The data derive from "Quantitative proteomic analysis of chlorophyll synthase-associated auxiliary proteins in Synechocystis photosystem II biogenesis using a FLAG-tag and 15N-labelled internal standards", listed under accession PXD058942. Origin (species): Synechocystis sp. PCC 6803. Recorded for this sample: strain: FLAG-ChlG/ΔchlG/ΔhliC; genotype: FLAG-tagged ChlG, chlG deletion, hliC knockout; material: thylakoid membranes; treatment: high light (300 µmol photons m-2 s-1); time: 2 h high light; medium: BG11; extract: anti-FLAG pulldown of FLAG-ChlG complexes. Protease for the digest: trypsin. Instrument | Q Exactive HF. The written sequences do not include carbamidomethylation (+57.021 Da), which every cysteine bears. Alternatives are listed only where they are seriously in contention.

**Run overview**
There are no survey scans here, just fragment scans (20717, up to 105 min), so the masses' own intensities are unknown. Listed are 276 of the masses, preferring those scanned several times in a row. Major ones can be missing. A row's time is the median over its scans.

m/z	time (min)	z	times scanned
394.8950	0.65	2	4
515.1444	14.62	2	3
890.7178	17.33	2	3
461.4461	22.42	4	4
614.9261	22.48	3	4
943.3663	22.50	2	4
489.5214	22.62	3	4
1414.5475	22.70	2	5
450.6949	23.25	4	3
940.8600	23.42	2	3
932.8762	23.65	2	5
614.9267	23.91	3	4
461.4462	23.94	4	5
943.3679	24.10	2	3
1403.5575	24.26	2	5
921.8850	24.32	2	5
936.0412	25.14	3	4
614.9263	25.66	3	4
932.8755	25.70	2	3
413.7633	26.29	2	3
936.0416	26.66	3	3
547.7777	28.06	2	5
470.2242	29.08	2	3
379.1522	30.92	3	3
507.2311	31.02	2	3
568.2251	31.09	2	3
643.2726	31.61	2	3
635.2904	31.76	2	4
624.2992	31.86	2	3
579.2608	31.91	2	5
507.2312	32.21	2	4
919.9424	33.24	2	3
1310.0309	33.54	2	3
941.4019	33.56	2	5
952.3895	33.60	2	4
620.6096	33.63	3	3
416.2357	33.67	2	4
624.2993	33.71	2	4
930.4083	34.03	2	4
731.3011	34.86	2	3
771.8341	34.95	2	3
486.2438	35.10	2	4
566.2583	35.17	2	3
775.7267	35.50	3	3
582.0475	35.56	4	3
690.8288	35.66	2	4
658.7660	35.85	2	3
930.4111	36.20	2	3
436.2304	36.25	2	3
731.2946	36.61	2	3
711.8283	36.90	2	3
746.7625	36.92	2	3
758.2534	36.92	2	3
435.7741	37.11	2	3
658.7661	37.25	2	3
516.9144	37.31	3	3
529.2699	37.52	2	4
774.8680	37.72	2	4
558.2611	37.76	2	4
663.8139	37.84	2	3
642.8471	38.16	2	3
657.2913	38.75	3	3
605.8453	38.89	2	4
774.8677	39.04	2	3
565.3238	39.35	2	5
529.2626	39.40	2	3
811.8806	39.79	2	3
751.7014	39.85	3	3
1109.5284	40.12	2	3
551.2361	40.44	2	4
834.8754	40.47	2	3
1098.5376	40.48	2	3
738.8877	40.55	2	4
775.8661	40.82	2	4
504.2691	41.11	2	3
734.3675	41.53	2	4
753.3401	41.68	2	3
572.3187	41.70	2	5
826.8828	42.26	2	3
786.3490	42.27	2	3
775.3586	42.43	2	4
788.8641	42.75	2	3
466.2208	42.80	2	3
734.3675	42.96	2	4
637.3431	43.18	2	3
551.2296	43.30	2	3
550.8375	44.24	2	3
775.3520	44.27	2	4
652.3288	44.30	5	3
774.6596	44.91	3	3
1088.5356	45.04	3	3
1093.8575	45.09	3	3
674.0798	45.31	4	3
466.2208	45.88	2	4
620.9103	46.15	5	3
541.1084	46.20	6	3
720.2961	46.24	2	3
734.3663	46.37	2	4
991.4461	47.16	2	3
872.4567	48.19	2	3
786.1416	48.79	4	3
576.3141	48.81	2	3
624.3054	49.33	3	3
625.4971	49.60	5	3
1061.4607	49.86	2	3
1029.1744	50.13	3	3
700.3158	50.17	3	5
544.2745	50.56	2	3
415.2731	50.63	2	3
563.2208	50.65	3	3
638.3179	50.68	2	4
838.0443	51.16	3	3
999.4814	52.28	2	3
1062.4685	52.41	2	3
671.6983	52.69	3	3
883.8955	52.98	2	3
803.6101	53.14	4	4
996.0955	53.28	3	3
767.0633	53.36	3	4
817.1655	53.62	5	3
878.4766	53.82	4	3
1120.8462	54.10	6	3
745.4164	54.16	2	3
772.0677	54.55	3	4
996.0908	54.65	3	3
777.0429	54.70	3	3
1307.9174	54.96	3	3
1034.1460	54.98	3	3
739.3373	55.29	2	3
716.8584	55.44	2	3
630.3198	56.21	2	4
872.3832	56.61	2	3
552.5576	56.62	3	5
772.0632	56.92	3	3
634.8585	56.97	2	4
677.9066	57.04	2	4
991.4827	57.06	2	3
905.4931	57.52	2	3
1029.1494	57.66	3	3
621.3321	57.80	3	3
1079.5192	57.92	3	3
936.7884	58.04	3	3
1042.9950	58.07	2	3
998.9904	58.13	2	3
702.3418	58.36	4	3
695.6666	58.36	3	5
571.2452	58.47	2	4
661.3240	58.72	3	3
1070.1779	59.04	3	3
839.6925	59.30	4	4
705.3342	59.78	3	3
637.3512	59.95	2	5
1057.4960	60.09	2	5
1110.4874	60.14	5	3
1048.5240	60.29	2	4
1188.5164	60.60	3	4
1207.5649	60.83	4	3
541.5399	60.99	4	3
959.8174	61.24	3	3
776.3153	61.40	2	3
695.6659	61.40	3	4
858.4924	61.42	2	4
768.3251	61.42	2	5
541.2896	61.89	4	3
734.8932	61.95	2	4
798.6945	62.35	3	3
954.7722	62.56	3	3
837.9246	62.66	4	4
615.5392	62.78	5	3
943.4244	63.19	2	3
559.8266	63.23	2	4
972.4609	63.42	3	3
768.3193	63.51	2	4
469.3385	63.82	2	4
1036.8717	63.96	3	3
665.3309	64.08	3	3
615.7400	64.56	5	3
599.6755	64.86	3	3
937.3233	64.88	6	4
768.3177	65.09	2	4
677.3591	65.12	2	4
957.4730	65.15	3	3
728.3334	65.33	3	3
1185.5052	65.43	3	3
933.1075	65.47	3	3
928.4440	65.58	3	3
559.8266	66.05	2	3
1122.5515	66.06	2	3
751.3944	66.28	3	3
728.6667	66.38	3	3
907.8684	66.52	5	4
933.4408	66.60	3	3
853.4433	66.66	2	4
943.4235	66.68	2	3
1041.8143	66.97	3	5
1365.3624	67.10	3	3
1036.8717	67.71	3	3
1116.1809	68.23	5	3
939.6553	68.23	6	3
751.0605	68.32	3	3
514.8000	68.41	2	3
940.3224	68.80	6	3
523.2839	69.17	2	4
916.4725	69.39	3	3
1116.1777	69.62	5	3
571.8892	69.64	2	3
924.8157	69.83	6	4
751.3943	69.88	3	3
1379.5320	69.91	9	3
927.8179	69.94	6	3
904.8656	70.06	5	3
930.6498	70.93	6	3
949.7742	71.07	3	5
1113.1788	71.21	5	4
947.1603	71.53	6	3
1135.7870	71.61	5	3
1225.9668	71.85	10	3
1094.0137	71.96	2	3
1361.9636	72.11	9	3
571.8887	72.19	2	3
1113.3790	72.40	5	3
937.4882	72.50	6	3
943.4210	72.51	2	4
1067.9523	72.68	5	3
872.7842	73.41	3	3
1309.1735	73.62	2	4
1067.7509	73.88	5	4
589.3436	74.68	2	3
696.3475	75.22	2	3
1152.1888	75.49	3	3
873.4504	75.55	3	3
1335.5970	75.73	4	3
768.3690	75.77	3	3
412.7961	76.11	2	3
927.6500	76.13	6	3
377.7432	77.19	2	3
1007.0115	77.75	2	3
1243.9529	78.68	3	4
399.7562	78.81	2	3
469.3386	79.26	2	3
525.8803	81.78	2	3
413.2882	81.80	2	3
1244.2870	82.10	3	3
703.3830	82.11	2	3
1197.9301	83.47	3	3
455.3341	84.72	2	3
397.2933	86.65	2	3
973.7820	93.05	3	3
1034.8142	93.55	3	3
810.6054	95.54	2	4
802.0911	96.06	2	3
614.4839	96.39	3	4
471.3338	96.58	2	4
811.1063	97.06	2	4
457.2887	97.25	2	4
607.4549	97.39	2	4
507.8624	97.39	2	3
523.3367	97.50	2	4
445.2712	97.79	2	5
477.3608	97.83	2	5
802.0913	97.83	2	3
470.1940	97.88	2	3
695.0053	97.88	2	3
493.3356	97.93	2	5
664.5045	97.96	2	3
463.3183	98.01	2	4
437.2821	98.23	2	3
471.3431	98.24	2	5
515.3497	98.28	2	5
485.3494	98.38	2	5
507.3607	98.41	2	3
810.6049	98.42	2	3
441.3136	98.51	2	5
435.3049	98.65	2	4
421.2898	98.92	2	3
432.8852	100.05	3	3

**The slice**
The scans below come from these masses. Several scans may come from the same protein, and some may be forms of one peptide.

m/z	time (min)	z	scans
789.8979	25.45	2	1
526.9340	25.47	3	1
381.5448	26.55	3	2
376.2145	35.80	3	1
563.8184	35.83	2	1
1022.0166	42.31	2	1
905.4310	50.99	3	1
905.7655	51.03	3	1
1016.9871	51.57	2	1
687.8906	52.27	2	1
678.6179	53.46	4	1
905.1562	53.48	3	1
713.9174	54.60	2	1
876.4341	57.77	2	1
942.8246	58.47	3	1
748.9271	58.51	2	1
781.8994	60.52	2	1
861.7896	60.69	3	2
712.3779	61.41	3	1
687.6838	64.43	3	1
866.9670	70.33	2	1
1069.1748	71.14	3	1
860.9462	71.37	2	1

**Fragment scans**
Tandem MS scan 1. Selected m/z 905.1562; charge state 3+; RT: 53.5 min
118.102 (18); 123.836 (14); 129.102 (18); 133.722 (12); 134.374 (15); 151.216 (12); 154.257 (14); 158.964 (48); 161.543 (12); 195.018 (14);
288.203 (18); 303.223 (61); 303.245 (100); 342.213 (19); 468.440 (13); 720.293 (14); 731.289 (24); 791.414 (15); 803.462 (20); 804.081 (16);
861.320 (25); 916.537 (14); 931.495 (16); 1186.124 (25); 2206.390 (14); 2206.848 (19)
Match: KNVPSGVAHIQSTFNNTIVTISDIR isolated at M+2 - 0.60
From: Small ribosomal subunit protein uS11 (rpsK, P73298), if the peptide is right
Peaks accounted for: 288.20 y2 | 342.21 b3 | 803.46 y7 | 916.54 y8

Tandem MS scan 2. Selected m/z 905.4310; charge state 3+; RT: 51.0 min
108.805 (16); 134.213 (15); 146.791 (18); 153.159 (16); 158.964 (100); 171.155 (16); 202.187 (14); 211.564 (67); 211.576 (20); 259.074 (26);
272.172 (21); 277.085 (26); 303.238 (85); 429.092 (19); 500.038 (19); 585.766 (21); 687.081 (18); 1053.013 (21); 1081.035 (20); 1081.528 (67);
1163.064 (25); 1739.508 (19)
Match: EM[+15.9949]LYGPENEELVNHTNLVDVEPR isolated at M+1 - 0.25; alternatively EM[+15.9949]LYGPENEELVNHTN[+0.9840]LVDVEPR - 0.10; alternatively EM[+15.9949]LYGPENEELVN[+0.9840]HTNLVDVEPR - 0.10; alternatively EM[+15.9949]LYGPEN[+0.9840]EELVNHTNLVDVEPR - 0.10
Deamidation and a 13C precursor both add about 1 Da.
From: NAD(P)H-quinone oxidoreductase chain 4-1 (ndhD1, P32421), if the peptide is right
Peaks accounted for (best match): 259.07 b2-H2O | 272.17 y2 | 277.09 b2 | 1081.04 y19++ | 1081.53 y19++ 13C

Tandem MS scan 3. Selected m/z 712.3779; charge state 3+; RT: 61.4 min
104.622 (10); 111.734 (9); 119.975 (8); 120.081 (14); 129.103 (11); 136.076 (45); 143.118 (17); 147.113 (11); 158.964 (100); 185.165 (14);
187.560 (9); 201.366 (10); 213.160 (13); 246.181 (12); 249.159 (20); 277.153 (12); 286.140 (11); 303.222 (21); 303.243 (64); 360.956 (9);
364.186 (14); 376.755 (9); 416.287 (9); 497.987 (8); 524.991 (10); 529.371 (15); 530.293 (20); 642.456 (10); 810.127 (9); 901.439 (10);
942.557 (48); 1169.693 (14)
Match: VLGTGNCTYGGIGDQIIAVVK - 0.90
From: Large ribosomal subunit protein uL14 (rplN, P73310)
Peaks accounted for: 129.10 y1-H2O | 136.08 imm(Y) | 147.11 y1 | 185.17 a2 | 213.16 b2 | 246.18 y2 | 286.14 int(IGD) | 416.29 y4 | 529.37 y5 | 642.46 y6 | 942.56 y9 | 1169.69 y12

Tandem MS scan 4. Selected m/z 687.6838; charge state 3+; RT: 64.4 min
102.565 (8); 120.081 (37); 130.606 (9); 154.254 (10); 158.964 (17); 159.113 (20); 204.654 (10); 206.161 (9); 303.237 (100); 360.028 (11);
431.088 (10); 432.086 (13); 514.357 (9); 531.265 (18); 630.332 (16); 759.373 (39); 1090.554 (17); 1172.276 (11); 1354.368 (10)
Match: SVGSAAEQIQAFLEVNNQR - 0.60
From: Sll0752 protein (sll0752, Q55627), if the peptide is right
Peaks accounted for: 120.08 imm(F) | 159.11 a2 | 531.27 y4 | 630.33 y5 | 759.37 y6 | 1090.55 y9

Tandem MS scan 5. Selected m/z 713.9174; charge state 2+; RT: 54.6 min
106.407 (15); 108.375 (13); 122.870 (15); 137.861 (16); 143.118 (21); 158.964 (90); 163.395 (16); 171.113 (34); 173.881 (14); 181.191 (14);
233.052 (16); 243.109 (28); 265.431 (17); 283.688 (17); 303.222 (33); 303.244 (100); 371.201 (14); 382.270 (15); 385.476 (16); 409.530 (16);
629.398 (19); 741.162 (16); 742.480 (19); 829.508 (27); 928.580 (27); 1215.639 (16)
Match: AVAEQVSLAIANIK - 0.90
From: Sll1687 protein (sll1687, P73713)
Peaks accounted for: 143.12 a2 | 171.11 b2 | 629.40 y6 | 742.48 y7 | 829.51 y8 | 928.58 y9

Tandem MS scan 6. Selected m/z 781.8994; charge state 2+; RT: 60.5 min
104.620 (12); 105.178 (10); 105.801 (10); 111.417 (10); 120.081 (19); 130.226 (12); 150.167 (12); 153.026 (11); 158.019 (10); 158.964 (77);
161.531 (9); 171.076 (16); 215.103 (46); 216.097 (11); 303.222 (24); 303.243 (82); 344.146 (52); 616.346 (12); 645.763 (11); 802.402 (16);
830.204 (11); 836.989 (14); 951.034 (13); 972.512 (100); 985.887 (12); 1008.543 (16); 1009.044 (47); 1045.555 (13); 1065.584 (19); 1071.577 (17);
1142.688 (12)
Match: DVEFVGIADVNVER isolated at M+1 - 0.90
From: Slr0338 protein (slr0338, Q55548)
Peaks accounted for: 120.08 imm(F) | 215.10 b2 | 344.15 b3 | 616.35 y5 | 802.40 y7 | 972.51 y9 | 1071.58 y10

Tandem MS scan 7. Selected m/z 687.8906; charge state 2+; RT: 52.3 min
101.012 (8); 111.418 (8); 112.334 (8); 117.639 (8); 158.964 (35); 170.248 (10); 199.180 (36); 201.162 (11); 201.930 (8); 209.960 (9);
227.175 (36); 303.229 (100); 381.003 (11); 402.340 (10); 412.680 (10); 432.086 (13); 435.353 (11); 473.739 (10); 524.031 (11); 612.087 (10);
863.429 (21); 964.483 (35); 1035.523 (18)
Match: LLLATGSNPLGYR - 0.90
From: Sll0586 protein (sll0586, Q55864)
Peaks accounted for: 199.18 a2 | 227.18 b2 | 473.74 y9-H2O++ | 863.43 y8 | 964.48 y9 | 1035.52 y10

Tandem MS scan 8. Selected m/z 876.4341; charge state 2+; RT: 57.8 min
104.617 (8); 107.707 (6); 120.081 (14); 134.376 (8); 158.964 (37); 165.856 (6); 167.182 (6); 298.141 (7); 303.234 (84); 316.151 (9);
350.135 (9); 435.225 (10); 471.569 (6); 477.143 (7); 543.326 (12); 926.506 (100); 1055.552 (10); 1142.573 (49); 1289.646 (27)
Match: ISDFFSEPEINNAIR - 0.90
From: Sll0752 protein (sll0752, Q55627)
Peaks accounted for: 120.08 imm(F) | 298.14 b3-H2O | 316.15 b3 | 350.14 int(SDF) | 926.51 y8 | 1055.55 y9 | 1142.57 y10 | 1289.65 y11

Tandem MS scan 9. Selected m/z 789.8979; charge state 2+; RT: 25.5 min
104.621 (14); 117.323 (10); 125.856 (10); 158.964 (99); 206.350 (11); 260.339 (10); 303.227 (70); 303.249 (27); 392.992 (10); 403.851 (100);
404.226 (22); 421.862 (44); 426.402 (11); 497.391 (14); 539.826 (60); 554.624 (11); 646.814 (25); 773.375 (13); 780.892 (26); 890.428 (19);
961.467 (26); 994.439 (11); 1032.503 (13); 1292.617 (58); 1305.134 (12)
Match: KGTPYAAQTAADSAAR - 0.90
From: Small ribosomal subunit protein uS11 (rpsK, P73298)
Peaks accounted for: 404.23 y4 | 646.81 y13++ | 780.89 parent-H2O++ | 890.43 y9 | 961.47 y10 | 1032.50 y11 | 1292.62 y13

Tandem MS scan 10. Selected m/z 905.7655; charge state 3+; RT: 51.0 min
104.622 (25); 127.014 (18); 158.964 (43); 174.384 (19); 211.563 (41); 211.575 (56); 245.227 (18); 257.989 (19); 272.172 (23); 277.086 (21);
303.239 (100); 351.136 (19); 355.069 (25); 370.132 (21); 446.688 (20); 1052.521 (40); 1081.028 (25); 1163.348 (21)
Match: EM[+15.9949]LYGPENEELVNHTNLVDVEPR isolated at M+2 - 0.60
From: NAD(P)H-quinone oxidoreductase chain 4-1 (ndhD1, P32421), if the peptide is right
Peaks accounted for: 272.17 y2 | 277.09 b2 | 1052.52 y18++ | 1081.03 y19++

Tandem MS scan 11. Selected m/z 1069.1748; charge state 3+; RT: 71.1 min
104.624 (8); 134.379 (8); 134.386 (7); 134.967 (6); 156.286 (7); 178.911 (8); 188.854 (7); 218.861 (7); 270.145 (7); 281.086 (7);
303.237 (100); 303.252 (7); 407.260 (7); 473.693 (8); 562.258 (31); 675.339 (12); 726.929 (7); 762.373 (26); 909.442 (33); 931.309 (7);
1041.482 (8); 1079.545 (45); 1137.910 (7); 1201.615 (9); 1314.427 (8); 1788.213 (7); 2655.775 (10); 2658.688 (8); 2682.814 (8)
Match: VTAYEEGVSSESGGNNFGLNLGLFSIGNSER isolated at M+1 - 0.60
From: Sll1835 protein (sll1835, P73111), if the peptide is right
Peaks accounted for: 562.26 y5 | 675.34 y6 | 762.37 y7 | 909.44 y8 | 1079.55 y10

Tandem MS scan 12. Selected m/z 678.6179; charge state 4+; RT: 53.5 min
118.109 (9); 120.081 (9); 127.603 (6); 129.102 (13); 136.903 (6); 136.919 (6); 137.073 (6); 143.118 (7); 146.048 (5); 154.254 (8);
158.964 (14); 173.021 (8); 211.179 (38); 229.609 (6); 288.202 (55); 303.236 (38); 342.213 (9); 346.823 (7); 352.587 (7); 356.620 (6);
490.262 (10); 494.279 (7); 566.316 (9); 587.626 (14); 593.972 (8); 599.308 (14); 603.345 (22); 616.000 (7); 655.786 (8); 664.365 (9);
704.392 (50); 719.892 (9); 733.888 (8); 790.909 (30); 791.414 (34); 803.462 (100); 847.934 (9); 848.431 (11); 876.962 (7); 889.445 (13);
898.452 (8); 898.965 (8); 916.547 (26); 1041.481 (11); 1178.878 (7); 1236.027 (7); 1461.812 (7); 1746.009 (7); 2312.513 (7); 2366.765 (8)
Match: KNVPSGVAHIQSTFNNTIVTISDIR - 0.90
From: Small ribosomal subunit protein uS11 (rpsK, P73298)
Peaks accounted for: 120.08 imm(F) | 288.20 y2 | 342.21 b3 | 490.26 y4 | 566.32 b11++ | 599.31 b17+++ | 603.35 y5 | 704.39 y6 | 733.89 b14++ | 790.91 b15++ | 791.41 b15++ 13C | 803.46 y7 | 847.93 b16++ | 848.43 b16++ 13C | 889.45 b17-H2O++ | 898.45 b17++ | 916.55 y8

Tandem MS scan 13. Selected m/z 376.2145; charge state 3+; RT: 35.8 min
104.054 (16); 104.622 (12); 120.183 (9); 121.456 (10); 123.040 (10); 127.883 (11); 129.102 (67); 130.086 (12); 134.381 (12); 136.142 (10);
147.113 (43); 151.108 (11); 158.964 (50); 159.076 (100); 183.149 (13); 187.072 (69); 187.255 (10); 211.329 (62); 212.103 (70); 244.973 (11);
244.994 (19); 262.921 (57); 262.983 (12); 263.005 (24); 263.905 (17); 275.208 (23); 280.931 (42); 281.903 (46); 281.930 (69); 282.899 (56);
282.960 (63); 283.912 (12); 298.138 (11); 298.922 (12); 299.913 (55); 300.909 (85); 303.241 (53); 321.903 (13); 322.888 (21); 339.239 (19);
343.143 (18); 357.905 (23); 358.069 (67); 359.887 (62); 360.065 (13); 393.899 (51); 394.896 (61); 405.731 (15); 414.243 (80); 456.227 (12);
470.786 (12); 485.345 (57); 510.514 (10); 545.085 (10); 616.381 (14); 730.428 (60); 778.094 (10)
Match: DALPNMPIKK - 0.99
From: Large ribosomal subunit protein uL14 (rplN, P73310)
Peaks accounted for: 104.05 imm(M) | 129.10 y1-H2O | 130.09 y1-NH3 | 147.11 y1 | 159.08 a2 | 187.07 b2 | 275.21 y2 | 339.24 int(PIK) | 343.14 int(PNM) | 405.73 y7-NH3++ | 414.24 y7++ | 456.23 int(LPNM) | 470.79 y8++ | 485.35 y4 | 616.38 y5 | 730.43 y6

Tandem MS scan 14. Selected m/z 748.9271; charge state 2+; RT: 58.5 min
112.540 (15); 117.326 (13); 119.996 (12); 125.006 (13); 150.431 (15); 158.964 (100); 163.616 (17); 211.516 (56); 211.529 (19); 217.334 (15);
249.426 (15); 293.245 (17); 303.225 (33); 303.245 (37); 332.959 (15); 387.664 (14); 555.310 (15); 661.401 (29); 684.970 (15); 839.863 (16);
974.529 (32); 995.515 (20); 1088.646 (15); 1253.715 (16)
Match: GLGPVVPTDPLIYR - 0.60
From: Cyanate hydratase (cynS, Q55367), if the peptide is right
Peaks accounted for: 661.40 y5 | 974.53 y8

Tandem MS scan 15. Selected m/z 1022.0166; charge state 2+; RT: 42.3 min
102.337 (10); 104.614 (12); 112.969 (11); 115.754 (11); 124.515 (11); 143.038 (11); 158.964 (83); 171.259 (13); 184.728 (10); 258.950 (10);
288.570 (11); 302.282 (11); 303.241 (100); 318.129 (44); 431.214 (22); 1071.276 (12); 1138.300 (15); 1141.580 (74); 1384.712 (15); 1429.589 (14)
Match: TSEIVEDKPVEENLIGDR - 0.60
From: Ribosome hibernation promotion factor (hpf, P74518), if the peptide is right
Peaks accounted for: 318.13 b3 | 431.21 b4 | 1141.58 y10 | 1384.71 y12

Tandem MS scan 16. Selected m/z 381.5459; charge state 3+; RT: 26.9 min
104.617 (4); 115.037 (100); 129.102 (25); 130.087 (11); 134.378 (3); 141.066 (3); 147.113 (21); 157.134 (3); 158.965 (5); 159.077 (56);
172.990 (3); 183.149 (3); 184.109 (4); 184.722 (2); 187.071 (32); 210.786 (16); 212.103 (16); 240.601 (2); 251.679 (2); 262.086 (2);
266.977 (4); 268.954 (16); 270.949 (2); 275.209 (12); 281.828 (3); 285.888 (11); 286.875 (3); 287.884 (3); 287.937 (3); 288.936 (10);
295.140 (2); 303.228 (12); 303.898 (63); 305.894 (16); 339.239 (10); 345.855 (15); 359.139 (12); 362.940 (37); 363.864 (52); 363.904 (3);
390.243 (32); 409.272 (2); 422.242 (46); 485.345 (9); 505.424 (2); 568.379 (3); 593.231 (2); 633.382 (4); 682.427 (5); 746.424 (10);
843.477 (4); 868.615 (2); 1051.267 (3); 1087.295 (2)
Against scan 13, the neutral mass is about 15.99 Da heavier. Shared peaks include that scan's b2, y1, y2 and y4. Shifted by that mass, divided by the ion's charge: scan 13's y6 to 746.42, y7++ to 422.24.
Match: DALPNM[+15.9949]PIKK - 0.99
From: Large ribosomal subunit protein uL14 (rplN, P73310)
Peaks accounted for: 129.10 y1-H2O | 130.09 y1-NH3 | 147.11 y1 | 159.08 a2 | 187.07 b2 | 275.21 y2 | 281.83 y7+++ | 339.24 int(PIK) | 359.14 int(PNM[+15.9949]) | 390.24 y7-CH4SO++ | 422.24 y7++ | 485.35 y4 | 568.38 y5-CH4SO | 682.43 y6-CH4SO | 746.42 y6 | 843.48 y7

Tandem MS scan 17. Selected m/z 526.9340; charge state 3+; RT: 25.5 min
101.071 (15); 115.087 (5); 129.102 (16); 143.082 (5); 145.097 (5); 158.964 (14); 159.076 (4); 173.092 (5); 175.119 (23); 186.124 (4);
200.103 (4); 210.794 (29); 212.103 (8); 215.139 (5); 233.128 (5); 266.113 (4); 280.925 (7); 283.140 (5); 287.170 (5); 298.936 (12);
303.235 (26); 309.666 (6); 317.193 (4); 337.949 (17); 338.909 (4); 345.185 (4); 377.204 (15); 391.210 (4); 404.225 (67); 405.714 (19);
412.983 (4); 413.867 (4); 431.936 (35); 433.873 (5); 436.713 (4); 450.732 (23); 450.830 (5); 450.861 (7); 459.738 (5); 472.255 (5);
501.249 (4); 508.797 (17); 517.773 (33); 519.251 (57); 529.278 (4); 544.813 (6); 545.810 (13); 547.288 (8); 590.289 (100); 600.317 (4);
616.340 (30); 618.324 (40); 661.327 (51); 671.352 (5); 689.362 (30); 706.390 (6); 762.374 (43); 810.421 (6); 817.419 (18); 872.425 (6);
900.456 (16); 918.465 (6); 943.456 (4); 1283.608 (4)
Match: KGTPYAAQTAADSAAR - 0.99
From: Small ribosomal subunit protein uS11 (rpsK, P73298)
Peaks accounted for: 101.07 imm(Q) | 115.09 int(AA-CO) | 143.08 int(AA) | 145.10 int(TA-CO) | 159.08 int(GT) | 173.09 int(TA) | 175.12 y1 | 186.12 b2 | 200.10 int(AQ) | 287.17 b3 | 309.67 b6++ | 317.19 y3 | 345.19 b7++ | 404.23 y4 | 436.71 y9-H2O++ | 450.73 b9-H2O++ | 459.74 b9++ | 519.25 y5 | 529.28 b5-H2O | 547.29 b5 | 590.29 y6 | 600.32 b6-H2O | 618.32 b6 | 661.33 y7 | 671.35 b7-H2O | 689.36 b7 | 762.37 y8 | 817.42 b8 | 872.43 y9-H2O | 900.46 b9-H2O | 918.47 b9 | 943.46 y10-H2O

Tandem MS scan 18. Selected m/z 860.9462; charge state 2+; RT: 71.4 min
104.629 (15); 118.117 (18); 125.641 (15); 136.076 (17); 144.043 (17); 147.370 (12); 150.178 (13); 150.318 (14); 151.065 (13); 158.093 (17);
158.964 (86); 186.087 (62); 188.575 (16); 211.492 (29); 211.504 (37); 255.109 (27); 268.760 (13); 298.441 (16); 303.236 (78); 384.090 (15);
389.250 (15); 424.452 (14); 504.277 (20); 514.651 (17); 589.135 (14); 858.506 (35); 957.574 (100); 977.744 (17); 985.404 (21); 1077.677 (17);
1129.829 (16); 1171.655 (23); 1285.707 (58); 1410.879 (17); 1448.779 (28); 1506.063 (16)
Match: NASYNDVVQLLDTLR - 0.99
From: Putative biopolymer transport protein ExbD (slr0678, P72942)
Peaks accounted for: 136.08 imm(Y) | 158.09 a2 | 186.09 b2 | 255.11 b3-H2O | 389.25 y3 | 504.28 y4 | 858.51 y7 | 957.57 y8 | 1171.66 y10 | 1285.71 y11 | 1448.78 y12

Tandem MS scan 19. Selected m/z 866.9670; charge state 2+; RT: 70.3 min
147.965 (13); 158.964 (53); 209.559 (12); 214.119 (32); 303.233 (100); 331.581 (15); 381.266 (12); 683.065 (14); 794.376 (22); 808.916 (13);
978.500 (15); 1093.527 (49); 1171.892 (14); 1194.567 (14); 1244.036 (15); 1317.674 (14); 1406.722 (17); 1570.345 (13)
Match: VNISLLDALSSTMVNR - 0.90
From: Thylakoid-associated protein slr0729 (slr0729, P72673)
Peaks accounted for: 214.12 b2 | 794.38 y7 | 808.92 y15-NH3++ | 978.50 y9 | 1093.53 y10 | 1406.72 y13

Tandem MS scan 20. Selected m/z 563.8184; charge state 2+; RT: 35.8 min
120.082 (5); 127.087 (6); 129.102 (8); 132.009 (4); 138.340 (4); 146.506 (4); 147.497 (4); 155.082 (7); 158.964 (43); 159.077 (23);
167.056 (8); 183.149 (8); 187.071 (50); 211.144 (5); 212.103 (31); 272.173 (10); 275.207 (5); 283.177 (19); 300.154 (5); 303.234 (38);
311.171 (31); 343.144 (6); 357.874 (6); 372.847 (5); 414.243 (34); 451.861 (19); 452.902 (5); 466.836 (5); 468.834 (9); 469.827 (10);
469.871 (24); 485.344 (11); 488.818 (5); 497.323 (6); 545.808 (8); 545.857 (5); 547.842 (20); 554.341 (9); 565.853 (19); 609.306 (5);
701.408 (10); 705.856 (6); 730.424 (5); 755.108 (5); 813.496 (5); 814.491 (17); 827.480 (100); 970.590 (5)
Same neutral mass as scan 13, at another charge and at about the same time. The peaks in common include scan 13's b2, y2, y4, y6 and y7++.
Match: DALPNMPIKK - 0.99
From: Large ribosomal subunit protein uL14 (rplN, P73310)
Peaks accounted for: 129.10 y1-H2O | 159.08 a2 | 187.07 b2 | 275.21 y2 | 300.15 b3 | 343.14 int(PNM) | 414.24 y7++ | 485.34 y4 | 730.42 y6 | 827.48 y7

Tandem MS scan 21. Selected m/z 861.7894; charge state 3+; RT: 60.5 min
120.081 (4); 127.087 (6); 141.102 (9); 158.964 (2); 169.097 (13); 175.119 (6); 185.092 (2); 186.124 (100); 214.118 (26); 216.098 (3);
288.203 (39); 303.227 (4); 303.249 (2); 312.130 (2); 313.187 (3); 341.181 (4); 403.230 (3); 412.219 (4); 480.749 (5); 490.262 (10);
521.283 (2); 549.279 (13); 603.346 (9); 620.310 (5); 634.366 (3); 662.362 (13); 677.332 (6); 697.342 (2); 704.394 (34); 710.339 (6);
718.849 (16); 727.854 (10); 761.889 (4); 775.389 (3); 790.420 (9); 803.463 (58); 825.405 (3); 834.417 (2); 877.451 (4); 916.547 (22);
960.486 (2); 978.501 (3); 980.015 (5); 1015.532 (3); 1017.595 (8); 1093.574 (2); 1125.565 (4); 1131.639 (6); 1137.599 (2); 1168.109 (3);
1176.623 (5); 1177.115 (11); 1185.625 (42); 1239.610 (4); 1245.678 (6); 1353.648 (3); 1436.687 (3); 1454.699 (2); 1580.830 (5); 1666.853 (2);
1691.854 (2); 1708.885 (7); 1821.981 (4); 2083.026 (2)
Relative to scan 12, the neutral mass is about 128.10 Da lighter. The peaks in common include scan 12's y2, y4, y5, y6, y7 and y8. Moved by the same mass, divided by the ion's charge: scan 12's b3 to 214.12 (b2 here), b17++ to 834.42 (b16++ here).
Match: NVPSGVAHIQSTFNNTIVTISDIR - 0.99
From: Small ribosomal subunit protein uS11 (rpsK, P73298)
Peaks accounted for: 120.08 imm(F) | 175.12 y1 | 185.09 int(PS) | 186.12 a2 | 214.12 b2 | 216.10 int(QS) | 288.20 y2 | 341.18 int(VPSG) | 403.23 y3 | 412.22 int(PSGVA) | 490.26 y4 | 549.28 int(PSGVAH) | 603.35 y5 | 704.39 y6 | 803.46 y7 | 825.41 b16-H2O++ | 834.42 b16++ | 916.55 y8 | 980.02 y17++ | 1015.53 y18++ | 1017.60 y9 | 1093.57 y20++ | 1131.64 y10 | 1176.62 y22-H2O++ | 1177.12 y22-NH3++ | 1185.63 y22++ | 1245.68 y11 | 1580.83 y14 | 1691.85 y15-NH3 | 1708.89 y15 | 1821.98 y16

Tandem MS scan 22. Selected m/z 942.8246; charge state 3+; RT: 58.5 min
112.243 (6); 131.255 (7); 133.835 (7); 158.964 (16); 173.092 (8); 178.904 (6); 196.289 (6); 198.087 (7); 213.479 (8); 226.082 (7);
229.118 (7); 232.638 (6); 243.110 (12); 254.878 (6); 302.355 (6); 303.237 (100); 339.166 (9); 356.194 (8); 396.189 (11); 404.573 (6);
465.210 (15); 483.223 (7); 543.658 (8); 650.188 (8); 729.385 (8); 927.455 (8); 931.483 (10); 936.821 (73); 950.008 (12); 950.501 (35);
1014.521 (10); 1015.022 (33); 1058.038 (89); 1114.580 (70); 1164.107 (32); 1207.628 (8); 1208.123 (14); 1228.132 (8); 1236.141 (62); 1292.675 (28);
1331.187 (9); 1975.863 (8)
Match: QNLGSVLSEQELAELGLTRPETSAQR - 0.90
From: Sll1835 protein (sll1835, P73111)
Peaks accounted for: 226.08 b2-NH3 | 243.11 b2 | 339.17 b3-NH3 | 356.19 b3 | 396.19 b4-NH3 | 483.22 b5-NH3 | 729.39 y13++ | 927.46 y8-NH3 | 936.82 parent-H2O+++ | 950.01 y17++ | 1014.52 y18++ | 1058.04 y19++ | 1114.58 y20++ | 1164.11 y21++ | 1207.63 y22++ | 1208.12 y22++ 13C | 1236.14 y23++ | 1292.68 y24++

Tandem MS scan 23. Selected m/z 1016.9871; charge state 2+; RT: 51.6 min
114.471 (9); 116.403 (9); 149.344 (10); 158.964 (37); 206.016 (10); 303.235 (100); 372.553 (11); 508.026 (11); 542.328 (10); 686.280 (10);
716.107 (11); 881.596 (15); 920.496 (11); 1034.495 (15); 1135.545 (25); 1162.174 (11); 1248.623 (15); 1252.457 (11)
Match: AVADNANELTGNLNQFADR - 0.60
From: Sll0752 protein (sll0752, Q55627), if the peptide is right
Peaks accounted for: 1034.50 y9 | 1135.55 y10 | 1248.62 y11

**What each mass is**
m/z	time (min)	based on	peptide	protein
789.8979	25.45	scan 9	KGTPYAAQTAADSAAR	rpsK
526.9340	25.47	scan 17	KGTPYAAQTAADSAAR	rpsK
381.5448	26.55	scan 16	DALPNM[+15.9949]PIKK	rplN
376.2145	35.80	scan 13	DALPNMPIKK	rplN
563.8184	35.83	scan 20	DALPNMPIKK	rplN
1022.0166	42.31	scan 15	TSEIVEDKPVEENLIGDR (uncertain)	hpf, if the peptide is right
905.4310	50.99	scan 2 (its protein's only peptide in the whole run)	EM[+15.9949]LYGPENEELVNHTNLVDVEPR isolated at M+1 (only a guess)	ndhD1, if the peptide is right (rests on one peptide)
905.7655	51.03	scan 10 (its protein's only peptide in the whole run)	EM[+15.9949]LYGPENEELVNHTNLVDVEPR isolated at M+2 (uncertain)	ndhD1, if the peptide is right (rests on one peptide)
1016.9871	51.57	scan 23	AVADNANELTGNLNQFADR (uncertain)	Sll0752 protein (Q55627), if the peptide is right
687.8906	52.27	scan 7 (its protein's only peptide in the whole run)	LLLATGSNPLGYR	Sll0586 protein (Q55864) (rests on one peptide)
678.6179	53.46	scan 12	KNVPSGVAHIQSTFNNTIVTISDIR	rpsK
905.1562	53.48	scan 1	KNVPSGVAHIQSTFNNTIVTISDIR isolated at M+2 (uncertain)	rpsK, if the peptide is right
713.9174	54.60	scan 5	AVAEQVSLAIANIK	Sll1687 protein (P73713)
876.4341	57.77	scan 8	ISDFFSEPEINNAIR	Sll0752 protein (Q55627)
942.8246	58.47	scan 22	QNLGSVLSEQELAELGLTRPETSAQR	Sll1835 protein (P73111)
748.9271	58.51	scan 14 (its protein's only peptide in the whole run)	GLGPVVPTDPLIYR (uncertain)	cynS, if the peptide is right (rests on one peptide)
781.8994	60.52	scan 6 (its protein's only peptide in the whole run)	DVEFVGIADVNVER isolated at M+1	Slr0338 protein (Q55548) (rests on one peptide)
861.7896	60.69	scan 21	NVPSGVAHIQSTFNNTIVTISDIR	rpsK
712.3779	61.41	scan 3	VLGTGNCTYGGIGDQIIAVVK	rplN
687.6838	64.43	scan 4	SVGSAAEQIQAFLEVNNQR (uncertain)	Sll0752 protein (Q55627), if the peptide is right
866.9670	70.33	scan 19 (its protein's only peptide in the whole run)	VNISLLDALSSTMVNR	slr0729 (rests on one peptide)
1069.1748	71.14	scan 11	VTAYEEGVSSESGGNNFGLNLGLFSIGNSER isolated at M+1 (uncertain)	Sll1835 protein (P73111), if the peptide is right
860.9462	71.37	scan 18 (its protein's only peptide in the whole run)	NASYNDVVQLLDTLR	slr0678 (rests on one peptide)

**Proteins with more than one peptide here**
- Scans 3, 13, 16 and 20: 2 peptides of Large ribosomal subunit protein uL14 (rplN, P73310). These scans cover residues 24-54 of its 122 residues.
- Scans 9, 12, 17 and 21: 3 peptides of Small ribosomal subunit protein uS11 (rpsK, P73298). These scans cover residues 15-39 and 58-73 of its 130 residues. Scan 1 may belong here too.